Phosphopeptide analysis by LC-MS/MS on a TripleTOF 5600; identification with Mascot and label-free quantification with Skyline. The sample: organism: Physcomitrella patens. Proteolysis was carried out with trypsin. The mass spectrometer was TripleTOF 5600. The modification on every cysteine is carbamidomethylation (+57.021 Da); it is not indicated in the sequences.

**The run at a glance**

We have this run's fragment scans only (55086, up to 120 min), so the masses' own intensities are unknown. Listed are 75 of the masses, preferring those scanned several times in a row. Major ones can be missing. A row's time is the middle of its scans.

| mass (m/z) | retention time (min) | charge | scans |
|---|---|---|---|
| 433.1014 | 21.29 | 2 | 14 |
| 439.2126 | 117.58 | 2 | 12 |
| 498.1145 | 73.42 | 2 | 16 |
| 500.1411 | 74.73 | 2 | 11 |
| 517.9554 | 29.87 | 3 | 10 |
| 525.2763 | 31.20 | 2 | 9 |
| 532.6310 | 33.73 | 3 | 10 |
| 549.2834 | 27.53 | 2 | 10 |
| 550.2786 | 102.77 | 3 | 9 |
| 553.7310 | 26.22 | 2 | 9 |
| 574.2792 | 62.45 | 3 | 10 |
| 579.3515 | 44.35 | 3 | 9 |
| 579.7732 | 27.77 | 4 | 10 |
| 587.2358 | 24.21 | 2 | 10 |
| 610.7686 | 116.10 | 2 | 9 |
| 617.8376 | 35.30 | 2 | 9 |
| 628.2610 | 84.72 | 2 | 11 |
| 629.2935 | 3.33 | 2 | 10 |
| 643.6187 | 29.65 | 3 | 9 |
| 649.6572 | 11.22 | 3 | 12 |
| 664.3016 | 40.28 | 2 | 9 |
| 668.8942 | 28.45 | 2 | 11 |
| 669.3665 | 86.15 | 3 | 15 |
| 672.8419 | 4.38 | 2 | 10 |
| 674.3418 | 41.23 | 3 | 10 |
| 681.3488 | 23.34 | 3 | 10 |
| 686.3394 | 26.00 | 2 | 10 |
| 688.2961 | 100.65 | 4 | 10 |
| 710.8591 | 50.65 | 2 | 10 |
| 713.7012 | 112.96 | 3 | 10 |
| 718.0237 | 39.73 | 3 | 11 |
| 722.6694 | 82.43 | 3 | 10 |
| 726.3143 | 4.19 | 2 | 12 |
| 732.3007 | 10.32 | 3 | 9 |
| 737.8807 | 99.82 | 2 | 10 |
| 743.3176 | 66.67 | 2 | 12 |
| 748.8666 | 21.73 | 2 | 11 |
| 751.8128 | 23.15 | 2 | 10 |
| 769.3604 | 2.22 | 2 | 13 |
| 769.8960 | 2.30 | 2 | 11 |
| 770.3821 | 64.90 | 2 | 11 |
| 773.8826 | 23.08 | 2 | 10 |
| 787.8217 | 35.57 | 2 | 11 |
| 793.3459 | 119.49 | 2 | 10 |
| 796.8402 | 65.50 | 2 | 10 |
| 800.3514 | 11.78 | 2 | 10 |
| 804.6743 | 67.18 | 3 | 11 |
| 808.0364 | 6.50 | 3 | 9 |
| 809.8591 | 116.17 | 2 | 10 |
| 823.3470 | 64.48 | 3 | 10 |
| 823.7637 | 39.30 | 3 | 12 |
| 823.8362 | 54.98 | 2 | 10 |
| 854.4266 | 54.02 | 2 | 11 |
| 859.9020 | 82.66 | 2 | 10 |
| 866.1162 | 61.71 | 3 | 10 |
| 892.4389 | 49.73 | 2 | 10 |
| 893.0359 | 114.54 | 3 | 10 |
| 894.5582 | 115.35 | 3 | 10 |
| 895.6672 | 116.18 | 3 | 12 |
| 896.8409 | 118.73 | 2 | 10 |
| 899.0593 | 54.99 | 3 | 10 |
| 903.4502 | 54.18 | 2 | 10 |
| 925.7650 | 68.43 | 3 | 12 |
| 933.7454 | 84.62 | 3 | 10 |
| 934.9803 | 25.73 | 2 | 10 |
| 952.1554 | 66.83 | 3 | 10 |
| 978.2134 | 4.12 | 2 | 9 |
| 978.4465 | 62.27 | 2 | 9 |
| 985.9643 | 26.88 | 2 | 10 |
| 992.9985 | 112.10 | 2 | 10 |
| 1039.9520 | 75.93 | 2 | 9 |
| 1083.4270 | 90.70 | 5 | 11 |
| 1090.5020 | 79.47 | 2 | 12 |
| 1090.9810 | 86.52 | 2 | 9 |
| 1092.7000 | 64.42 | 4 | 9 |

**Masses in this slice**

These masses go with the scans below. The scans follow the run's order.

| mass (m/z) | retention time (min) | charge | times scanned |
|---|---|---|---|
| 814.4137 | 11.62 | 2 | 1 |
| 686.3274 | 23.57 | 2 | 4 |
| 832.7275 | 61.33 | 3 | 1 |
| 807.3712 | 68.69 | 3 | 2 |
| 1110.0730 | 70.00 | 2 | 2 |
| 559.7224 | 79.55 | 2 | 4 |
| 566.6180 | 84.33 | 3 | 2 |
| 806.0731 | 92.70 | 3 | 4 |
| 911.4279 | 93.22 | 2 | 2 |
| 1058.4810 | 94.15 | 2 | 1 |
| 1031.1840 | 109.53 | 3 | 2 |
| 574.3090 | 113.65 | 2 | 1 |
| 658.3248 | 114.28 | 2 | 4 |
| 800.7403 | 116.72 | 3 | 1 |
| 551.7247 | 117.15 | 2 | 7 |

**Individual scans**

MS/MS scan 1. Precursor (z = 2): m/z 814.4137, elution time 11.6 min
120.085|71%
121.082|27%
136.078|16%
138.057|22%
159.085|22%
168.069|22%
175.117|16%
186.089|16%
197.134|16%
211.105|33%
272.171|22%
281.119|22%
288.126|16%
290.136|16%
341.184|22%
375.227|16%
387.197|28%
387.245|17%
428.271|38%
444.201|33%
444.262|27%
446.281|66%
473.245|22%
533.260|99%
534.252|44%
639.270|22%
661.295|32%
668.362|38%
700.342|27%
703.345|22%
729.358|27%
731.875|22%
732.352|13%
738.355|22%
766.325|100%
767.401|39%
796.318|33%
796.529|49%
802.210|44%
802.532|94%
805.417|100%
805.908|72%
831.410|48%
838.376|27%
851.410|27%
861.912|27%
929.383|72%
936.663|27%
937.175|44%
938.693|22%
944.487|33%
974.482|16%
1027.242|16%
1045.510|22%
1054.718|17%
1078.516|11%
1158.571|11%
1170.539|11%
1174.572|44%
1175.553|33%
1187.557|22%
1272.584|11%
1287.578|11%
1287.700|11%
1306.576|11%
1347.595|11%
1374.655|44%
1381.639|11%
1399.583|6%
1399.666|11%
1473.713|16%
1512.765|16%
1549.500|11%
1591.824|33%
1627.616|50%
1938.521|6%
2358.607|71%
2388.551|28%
Peak annotations:
805.42 p-H2O 2+
805.91 p-NH3 2+
1174.57 y10
1374.66 y12
341.18 b4
1045.51 y9
175.12 y1
974.48 y8
732.35 y6
Potential peptides: {"GPVSLEALEAELEDR": "90%"}

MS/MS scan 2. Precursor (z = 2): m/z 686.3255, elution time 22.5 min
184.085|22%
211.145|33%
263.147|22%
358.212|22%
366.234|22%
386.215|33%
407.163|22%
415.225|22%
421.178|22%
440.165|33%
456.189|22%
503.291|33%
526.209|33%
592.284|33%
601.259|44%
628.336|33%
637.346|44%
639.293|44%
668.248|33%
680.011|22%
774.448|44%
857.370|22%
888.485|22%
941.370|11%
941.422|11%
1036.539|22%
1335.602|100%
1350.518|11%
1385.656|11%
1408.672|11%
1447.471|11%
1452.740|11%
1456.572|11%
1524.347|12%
Peak annotations:
628.34 b6
415.23 b4
857.37 y7
Potential peptides: {"TIEAVNSCSFSR isolated at M+1": "45%"}

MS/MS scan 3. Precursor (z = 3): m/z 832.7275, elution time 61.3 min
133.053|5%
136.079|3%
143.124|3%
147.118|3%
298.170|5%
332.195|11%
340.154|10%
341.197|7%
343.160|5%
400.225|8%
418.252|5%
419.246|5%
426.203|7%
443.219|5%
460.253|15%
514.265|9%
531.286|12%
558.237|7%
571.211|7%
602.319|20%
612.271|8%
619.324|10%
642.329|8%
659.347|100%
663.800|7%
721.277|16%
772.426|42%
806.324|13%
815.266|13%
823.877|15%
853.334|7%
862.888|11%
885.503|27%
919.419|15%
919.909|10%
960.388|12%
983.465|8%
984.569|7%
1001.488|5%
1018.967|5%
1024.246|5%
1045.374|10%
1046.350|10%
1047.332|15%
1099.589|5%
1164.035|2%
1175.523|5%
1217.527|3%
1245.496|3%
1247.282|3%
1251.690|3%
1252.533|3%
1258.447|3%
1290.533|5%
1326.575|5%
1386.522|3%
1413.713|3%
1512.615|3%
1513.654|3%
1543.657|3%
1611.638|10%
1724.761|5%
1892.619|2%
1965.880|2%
Peak annotations:
659.35 y7
772.43 y8
885.50 y9
602.32 y6
460.25 y4
531.29 y5
332.20 y3
1611.64 b14
514.27 y5-NH3
642.33 y7-NH3
983.47 b9-H2O
984.57 y10
443.22 y4-NH3
1724.76 b15
1217.53 b11
1512.62 b13
1513.65 b14-H3PO4
1965.88 b18
Potential peptides: {"AVPTNEELM[+15.9949]ESS[+79.9663]QVLLGAAQGQK": "70%", "AVPTNEELM[+15.9949]ES[+79.9663]SQVLLGAAQGQK": "15%"}
The fragments leave the site open.

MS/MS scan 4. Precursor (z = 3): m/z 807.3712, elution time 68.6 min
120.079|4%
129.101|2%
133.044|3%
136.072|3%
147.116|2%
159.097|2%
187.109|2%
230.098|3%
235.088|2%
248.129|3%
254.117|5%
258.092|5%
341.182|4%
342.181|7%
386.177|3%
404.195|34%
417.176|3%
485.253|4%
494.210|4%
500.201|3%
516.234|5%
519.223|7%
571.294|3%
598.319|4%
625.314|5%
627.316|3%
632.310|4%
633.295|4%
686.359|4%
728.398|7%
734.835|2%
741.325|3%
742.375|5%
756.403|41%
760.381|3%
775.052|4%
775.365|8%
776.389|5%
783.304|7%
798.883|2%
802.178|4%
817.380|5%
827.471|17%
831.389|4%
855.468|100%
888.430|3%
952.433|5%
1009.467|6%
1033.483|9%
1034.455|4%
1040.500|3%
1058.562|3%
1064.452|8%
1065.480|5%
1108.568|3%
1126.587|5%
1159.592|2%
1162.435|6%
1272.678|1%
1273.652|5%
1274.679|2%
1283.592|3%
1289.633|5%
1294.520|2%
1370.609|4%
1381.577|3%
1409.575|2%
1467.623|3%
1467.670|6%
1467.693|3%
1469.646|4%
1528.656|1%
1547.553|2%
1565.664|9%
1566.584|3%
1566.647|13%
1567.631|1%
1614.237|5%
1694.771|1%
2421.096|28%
Peak annotations:
855.47 b8
756.40 b7
404.20 y3
827.47 a8
1033.48 y9-H3PO4
1565.66 y13
519.22 y4
1467.67 y13-H3PO4
258.09 internal PC
1289.63 b12
817.38 y7
1126.59 b11
1370.61 y12-H3PO4
598.32 b5
120.08 Imm-F
485.25 b4
632.31 y5
133.04 Imm-C(cam)
1108.57 b11-H2O
1283.59 y11-H3PO4
129.10 y1-H2O
1294.52 y10
Potential peptides: {"ARQEISAVPSSYFS[+79.9663]GQLDPCK": "99%"}

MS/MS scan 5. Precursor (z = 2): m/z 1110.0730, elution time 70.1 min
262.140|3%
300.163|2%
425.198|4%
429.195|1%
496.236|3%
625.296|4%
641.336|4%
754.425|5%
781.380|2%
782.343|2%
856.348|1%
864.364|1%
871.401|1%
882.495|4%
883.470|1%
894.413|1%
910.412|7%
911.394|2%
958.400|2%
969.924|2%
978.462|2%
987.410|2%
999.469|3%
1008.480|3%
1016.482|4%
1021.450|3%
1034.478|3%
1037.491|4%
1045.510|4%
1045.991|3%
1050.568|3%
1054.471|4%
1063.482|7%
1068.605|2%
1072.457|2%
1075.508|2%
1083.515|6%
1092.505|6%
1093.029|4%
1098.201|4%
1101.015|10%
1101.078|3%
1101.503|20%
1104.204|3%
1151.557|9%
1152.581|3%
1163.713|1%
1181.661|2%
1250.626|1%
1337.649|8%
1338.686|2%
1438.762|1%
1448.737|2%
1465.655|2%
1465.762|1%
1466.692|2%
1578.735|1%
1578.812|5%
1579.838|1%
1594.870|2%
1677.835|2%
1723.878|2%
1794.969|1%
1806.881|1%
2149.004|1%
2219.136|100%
Peak annotations:
2219.14 p
1151.56 y10
1337.65 y12
910.41 y8
754.43 b7
1578.81 y14
425.20 y3
882.50 b8
496.24 y4
1021.45 y9-NH3
1101.08 p-H2O 2+
262.14 y2
1050.57 b10-H2O
1068.61 b10
781.38 y7
1181.66 b11
1723.88 b16
1594.87 b15
429.20 internal GELE
1250.63 y11
1794.97 b17
1806.88 y16
1438.76 b13
Potential peptides: {"IGELEVLQSVLQEGVEAYDK": "99%"}

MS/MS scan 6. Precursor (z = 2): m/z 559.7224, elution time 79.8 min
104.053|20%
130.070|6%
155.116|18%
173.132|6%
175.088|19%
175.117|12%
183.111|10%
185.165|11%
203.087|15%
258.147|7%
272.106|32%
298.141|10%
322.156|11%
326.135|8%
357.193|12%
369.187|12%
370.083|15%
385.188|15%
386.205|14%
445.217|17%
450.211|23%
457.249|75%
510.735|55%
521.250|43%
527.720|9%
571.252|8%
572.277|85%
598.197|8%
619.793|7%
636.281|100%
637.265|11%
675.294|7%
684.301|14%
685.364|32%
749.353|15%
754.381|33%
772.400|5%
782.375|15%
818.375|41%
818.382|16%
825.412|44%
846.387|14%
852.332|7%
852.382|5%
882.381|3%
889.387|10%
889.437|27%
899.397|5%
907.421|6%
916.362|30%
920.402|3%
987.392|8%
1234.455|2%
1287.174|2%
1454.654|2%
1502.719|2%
Peak annotations:
636.28 y5
572.28 y5-CH4SO
457.25 y4-CH4SO
510.74 p-H3PO4 2+
521.25 y4
685.36 y6-CH4SO
272.11 b3-H3PO4
916.36 y7
889.44 y8-H3PO4
450.21 y3
104.05 Imm-M
175.09 a2
445.22 y8-H3PO4 2+
818.38 y7-H3PO4
370.08 b3
203.09 b2
385.19 b4-H3PO4
749.35 y6
175.12 y1
322.16 y2
527.72 p-CH4SO 2+
571.25 b6-H3PO4
987.39 y8
598.20 b5
Potential peptides: {"MAS[+79.9663]IDAQM[+15.9949]R": "99%"}

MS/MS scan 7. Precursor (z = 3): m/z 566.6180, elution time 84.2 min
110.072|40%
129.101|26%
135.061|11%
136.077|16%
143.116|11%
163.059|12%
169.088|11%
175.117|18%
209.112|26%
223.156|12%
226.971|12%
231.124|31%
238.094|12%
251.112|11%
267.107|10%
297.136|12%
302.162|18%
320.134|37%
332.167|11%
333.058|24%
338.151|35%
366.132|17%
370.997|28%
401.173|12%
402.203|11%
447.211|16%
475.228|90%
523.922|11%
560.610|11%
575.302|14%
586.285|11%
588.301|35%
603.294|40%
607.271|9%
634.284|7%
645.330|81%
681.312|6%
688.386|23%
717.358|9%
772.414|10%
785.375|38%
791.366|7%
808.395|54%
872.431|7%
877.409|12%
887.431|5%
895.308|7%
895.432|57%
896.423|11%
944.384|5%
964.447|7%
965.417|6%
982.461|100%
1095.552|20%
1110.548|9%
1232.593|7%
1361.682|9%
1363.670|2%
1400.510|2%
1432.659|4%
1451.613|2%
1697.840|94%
Peak annotations:
982.46 y9
1697.84 p
475.23 y4
645.33 y6
895.43 y8
808.40 y7
603.29 b5
110.07 Imm-H
785.38 y14 2+
588.30 y5
1095.55 y10
175.12 y1
136.08 Imm-Y
575.30 a5
401.17 y3-NH3
877.41 y8-H2O
523.92 y14 3+
560.61 p-H2O 3+
267.11 internal EH
1110.55 b10
791.37 y7-NH3
872.43 b8-H2O
964.45 y9-H2O
1232.59 y11
681.31 y12 2+
965.42 y9-NH3
1432.66 y13
Potential peptides: {"KHAEHISSYGLGNER": "99%"}

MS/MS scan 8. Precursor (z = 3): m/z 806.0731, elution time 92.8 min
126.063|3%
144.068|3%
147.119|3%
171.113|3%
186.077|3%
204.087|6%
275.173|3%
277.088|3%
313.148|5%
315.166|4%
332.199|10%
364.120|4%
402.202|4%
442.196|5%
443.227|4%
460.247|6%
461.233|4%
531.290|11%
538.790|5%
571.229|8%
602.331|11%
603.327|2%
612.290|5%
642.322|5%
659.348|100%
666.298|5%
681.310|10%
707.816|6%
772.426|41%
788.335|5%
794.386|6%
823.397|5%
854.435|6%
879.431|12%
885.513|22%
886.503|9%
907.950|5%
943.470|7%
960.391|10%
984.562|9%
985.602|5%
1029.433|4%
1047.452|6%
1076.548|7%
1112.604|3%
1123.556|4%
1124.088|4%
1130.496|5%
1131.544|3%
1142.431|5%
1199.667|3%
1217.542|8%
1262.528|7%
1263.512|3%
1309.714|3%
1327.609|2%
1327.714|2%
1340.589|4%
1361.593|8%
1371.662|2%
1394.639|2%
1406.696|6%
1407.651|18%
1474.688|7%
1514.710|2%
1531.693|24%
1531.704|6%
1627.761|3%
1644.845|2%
Peak annotations:
659.35 y7
772.43 y8
1531.69 b14
885.51 y9
531.29 y5
602.33 y6
332.20 y3
1217.54 b11
854.44 b8
460.25 y4
313.15 internal PTN
642.32 y7-NH3
442.20 internal PTNE
612.29 b6
1130.50 b10
443.23 y4-NH3
315.17 y3-NH3
364.12 internal M[+15.9949]ES
402.20 internal SSQV
1123.56 y21 2+
171.11 b2
275.17 y2
277.09 internal M[+15.9949]E
1199.67 y12
1627.76 b15-NH3
Potential peptides: {"AVPTNEELM[+15.9949]ESSQVLLGAAQGQK": "99%"}

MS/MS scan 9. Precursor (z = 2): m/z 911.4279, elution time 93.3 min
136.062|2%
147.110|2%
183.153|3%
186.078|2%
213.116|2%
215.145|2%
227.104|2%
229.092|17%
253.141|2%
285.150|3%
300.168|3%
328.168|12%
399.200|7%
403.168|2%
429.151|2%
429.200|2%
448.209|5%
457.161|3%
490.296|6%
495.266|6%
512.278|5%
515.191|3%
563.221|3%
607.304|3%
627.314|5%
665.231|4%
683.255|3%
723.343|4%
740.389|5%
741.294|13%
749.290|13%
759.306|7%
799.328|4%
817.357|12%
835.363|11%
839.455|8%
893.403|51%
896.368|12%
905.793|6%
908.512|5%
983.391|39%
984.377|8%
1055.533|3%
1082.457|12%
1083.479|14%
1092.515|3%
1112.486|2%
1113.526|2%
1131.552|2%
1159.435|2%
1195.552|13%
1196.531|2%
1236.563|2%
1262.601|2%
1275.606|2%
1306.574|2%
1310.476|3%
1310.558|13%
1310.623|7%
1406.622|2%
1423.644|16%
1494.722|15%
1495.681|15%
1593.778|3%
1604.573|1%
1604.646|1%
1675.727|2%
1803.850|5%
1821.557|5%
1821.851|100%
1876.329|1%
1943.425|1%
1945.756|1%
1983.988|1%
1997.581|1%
Peak annotations:
983.39 y9
229.09 b2
1423.64 y13
1494.72 y14
1310.56 y12
749.29 y7
1195.55 y11
328.17 b3
1082.46 y10
896.37 y8
839.46 b8
399.20 b4
495.27 b5-NH3
448.21 y4
512.28 b5
627.31 b6
740.39 b7
1593.78 y15
300.17 a3
563.22 y5
1055.53 b10-H2O
147.11 y1
1406.62 y13-NH3
1675.73 b16
Potential peptides: {"NNVALDIVSFGEDDGEK": "99%"}

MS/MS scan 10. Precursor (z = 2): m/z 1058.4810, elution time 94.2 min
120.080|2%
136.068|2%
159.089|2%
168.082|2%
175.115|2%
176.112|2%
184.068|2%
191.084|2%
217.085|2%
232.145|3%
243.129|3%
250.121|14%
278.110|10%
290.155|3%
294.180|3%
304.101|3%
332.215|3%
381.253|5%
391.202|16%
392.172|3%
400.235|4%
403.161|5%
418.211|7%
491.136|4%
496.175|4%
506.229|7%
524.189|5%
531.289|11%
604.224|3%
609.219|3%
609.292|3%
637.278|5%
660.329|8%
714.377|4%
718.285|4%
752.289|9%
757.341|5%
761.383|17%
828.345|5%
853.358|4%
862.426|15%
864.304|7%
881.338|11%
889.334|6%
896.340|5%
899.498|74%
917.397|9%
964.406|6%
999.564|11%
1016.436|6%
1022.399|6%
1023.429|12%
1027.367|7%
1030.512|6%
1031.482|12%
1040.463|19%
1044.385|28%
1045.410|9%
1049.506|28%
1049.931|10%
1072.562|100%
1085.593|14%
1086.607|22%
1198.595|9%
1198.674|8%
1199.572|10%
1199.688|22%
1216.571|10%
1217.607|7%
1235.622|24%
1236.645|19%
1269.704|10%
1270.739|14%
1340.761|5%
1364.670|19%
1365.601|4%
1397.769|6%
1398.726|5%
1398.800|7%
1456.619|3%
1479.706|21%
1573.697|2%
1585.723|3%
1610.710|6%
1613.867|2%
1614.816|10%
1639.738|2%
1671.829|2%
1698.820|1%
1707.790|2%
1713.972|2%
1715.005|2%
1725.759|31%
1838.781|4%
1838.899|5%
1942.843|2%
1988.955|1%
Peak annotations:
1072.56 y9
1725.76 y14
1044.39 b8
1235.62 y10
1479.71 y12
1364.67 y11
761.38 y6
391.20 b3
862.43 y7
250.12 a2
531.29 y4
881.34 b7
278.11 b2
752.29 b6
660.33 y5
418.21 y3
506.23 b4
864.30 b7-NH3
1027.37 b8-NH3
1217.61 y10-H2O
1610.71 y13
637.28 b5
1456.62 b12
Potential peptides: {"NYIDMDEYPITTELQDR": "99%"}
Probable co-eluting peptide: GMDVVDTGAALSVPVGEATLGR [z=2] - y9 899.50, b10 917.40, y11 1085.59, y12 1198.67, y15 1397.77

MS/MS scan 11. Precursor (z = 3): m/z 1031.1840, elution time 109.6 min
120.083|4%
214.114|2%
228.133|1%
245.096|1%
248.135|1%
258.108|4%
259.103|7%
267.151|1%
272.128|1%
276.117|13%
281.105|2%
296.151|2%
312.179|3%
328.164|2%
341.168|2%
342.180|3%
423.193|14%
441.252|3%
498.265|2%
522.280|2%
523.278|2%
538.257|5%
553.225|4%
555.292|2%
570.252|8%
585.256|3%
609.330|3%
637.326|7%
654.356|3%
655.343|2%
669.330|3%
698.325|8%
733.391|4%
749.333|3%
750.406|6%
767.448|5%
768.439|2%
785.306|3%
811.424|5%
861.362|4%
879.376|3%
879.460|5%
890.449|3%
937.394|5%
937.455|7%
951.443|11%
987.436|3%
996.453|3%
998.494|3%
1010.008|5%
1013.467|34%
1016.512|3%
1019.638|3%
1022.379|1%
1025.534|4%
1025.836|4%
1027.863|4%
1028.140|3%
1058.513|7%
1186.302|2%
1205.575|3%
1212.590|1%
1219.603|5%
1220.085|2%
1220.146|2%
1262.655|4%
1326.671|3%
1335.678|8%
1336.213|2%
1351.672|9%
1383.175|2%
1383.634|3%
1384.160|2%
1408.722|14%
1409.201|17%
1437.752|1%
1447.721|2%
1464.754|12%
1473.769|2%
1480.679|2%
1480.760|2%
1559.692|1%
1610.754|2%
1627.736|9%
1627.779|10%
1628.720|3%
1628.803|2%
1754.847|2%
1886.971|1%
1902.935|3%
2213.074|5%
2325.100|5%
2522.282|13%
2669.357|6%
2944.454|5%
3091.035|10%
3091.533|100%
Peak annotations:
3091.53 p
1408.72 b25 2+
423.19 y3
2522.28 b23
276.12 y2
1464.75 b14
1627.78 y13
1351.67 b13
570.25 y4
637.33 y10 2+
750.41 b8-NH3
2669.36 b24
1219.60 y20 2+
879.46 y7
2944.45 b26
2325.10 y19
767.45 b8
538.26 b6-NH3
2213.07 b20
553.23 y4-NH3
120.08 Imm-F
258.11 y2-H2O
654.36 b7
998.49 y8-H2O
1326.67 b24-NH3 2+
669.33 y5
441.25 b5
1016.51 y8
342.18 internal INN
1383.18 y23 2+
555.29 b6
1447.72 b14-NH3
1610.75 y13-NH3
328.16 internal NNV
228.13 internal GGI
Potential peptides: {"VGGINNVLPDKEDIPEQEQHPLVFFQE": "99%"}

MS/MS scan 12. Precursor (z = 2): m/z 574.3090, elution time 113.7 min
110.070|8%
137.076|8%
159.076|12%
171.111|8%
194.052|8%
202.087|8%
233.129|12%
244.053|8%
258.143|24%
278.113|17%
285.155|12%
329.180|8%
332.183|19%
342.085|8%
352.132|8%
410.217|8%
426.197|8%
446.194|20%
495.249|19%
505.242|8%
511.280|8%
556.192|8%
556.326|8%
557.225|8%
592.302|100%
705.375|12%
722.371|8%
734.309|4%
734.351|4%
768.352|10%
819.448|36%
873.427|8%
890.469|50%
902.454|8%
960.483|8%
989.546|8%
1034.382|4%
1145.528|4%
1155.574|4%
Peak annotations:
592.30 y6
890.47 y9
819.45 y8
258.14 b3
495.25 y5
278.11 internal YGG
159.08 b2
285.16 internal VAN
410.22 y8 2+
426.20 b5-NH3
171.11 internal AV
329.18 b4
989.55 y10
Potential peptides: {"SAVANIPYGGAK": "90%"}

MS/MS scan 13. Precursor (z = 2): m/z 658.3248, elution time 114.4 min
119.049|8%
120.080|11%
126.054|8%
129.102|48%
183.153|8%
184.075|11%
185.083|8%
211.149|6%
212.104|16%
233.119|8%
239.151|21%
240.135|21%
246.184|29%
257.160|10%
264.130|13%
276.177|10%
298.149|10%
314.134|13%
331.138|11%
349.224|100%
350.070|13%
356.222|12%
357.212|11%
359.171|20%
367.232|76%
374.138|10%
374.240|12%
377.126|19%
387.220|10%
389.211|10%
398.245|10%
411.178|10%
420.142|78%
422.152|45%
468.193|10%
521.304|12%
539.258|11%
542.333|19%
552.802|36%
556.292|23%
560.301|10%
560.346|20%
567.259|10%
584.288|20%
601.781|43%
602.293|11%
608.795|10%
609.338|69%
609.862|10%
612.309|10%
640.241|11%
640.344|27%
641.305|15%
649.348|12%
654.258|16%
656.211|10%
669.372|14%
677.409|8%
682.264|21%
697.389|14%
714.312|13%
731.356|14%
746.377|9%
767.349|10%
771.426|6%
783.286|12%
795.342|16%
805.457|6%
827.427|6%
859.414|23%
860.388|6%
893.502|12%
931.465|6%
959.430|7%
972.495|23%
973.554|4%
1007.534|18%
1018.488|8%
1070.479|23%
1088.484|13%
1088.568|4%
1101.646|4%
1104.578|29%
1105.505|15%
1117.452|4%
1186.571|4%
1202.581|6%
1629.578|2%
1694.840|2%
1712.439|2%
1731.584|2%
Peak annotations:
609.34 p-H3PO4 2+
601.78 y10 2+
552.80 y10-H3PO4 2+
1104.58 y10-H3PO4
246.18 y2
972.50 b9-H3PO4
1070.48 b9
359.17 internal PNF
1007.53 y9-H3PO4
795.34 b7
1105.51 y9
1088.48 y9-NH3
374.24 y3
893.50 y8-H3PO4
521.30 y4
120.08 Imm-F
357.21 y3-NH3
767.35 a7
183.15 a2
677.41 y6
1202.58 y10
Potential peptides: {"IPNFS[+79.9663]GVFQKV": "99%"}

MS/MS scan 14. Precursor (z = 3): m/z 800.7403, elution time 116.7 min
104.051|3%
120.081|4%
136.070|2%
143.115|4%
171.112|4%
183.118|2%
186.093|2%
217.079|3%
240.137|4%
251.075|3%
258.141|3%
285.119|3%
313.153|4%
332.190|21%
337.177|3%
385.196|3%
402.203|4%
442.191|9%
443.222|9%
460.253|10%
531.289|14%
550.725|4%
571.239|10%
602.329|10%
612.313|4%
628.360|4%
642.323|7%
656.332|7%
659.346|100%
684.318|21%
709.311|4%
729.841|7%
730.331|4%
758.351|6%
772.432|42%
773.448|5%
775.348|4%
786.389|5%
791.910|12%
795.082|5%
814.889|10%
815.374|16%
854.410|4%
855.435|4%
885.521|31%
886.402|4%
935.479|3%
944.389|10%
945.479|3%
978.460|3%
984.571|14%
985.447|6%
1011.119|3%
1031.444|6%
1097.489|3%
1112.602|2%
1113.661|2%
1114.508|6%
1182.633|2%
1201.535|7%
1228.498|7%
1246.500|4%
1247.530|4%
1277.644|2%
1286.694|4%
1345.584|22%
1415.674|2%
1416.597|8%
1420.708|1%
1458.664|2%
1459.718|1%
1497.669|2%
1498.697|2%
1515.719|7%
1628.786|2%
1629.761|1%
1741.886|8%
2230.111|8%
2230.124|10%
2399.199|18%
Compared with scan 8, the neutral mass is about 16.00 Da lighter. The peaks in common include scan 8's b2, y3, y4, y5, y6, y7, y8 and y9. Moved by the same mass: that scan's b10 to 1114.51, b11 to 1201.54, b14 to 1515.72.
Peak annotations:
659.35 y7
772.43 y8
885.52 y9
332.19 y3
684.32 internal PTNEEL
531.29 y5
984.57 y10
460.25 y4
602.33 y6
571.24 internal PTNEE
442.19 internal PTNE
443.22 y4-NH3
2230.11 y21
1741.89 b16
1515.72 b14
1201.54 b11
642.32 y7-NH3
985.45 b9
1114.51 b10
854.41 b8
171.11 b2
313.15 internal PTN
1286.69 y13
104.05 Imm-M
258.14 y2-NH3
1097.49 b10-NH3
1628.79 b15
1182.63 y12-NH3
1497.67 b14-H2O
1498.70 b14-NH3
Potential peptides: {"AVPTNEELMESSQVLLGAAQGQK": "99%"}

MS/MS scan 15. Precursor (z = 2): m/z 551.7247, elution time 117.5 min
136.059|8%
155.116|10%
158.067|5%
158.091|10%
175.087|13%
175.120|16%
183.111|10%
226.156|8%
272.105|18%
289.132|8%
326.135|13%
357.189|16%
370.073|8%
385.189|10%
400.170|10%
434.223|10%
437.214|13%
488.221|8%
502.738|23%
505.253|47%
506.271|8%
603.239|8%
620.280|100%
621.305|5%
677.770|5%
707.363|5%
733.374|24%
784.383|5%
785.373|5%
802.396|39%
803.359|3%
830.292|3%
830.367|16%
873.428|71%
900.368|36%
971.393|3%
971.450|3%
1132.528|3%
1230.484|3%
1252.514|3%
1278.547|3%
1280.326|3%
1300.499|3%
Compared with scan 6, this peptide measures about 16.00 Da lighter. Shared peaks include scan 6's y1. Shifted by that mass: that scan's y3 to 434.22, y4 to 505.25, y5 to 620.28, y6 to 733.37, y7 to 900.37.
Peak annotations:
620.28 y5
873.43 y8-H3PO4
505.25 y4
802.40 y7-H3PO4
900.37 y7
733.37 y6
502.74 p-H3PO4 2+
272.11 b3-H3PO4
175.12 y1
830.37 b8-H3PO4
175.09 a2
437.21 y8-H3PO4 2+
158.09 y1-NH3
385.19 b4-H3PO4
434.22 y3
289.13 y2-NH3
488.22 y4-NH3
971.39 y8
Potential peptides: {"MAS[+79.9663]IDAQMR": "99%"}

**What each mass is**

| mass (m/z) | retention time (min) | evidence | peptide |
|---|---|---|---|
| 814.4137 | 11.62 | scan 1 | GPVSLEALEAELEDR |
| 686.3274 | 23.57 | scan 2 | TIEAVNSCSFSR isolated at M+1 (only a guess) |
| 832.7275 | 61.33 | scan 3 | AVPTNEELM[+15.9949]ESS[+79.9663]QVLLGAAQGQK (site uncertain) |
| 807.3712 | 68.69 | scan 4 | ARQEISAVPSSYFS[+79.9663]GQLDPCK |
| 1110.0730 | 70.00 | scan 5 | IGELEVLQSVLQEGVEAYDK |
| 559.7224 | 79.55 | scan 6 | MAS[+79.9663]IDAQM[+15.9949]R |
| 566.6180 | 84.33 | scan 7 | KHAEHISSYGLGNER |
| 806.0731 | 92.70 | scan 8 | AVPTNEELM[+15.9949]ESSQVLLGAAQGQK |
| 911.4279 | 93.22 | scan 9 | NNVALDIVSFGEDDGEK |
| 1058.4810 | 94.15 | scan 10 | NYIDMDEYPITTELQDR |
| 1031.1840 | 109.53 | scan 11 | VGGINNVLPDKEDIPEQEQHPLVFFQE |
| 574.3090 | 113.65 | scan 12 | SAVANIPYGGAK |
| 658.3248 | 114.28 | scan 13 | IPNFS[+79.9663]GVFQKV |
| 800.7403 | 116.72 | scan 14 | AVPTNEELMESSQVLLGAAQGQK |
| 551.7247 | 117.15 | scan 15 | MAS[+79.9663]IDAQMR |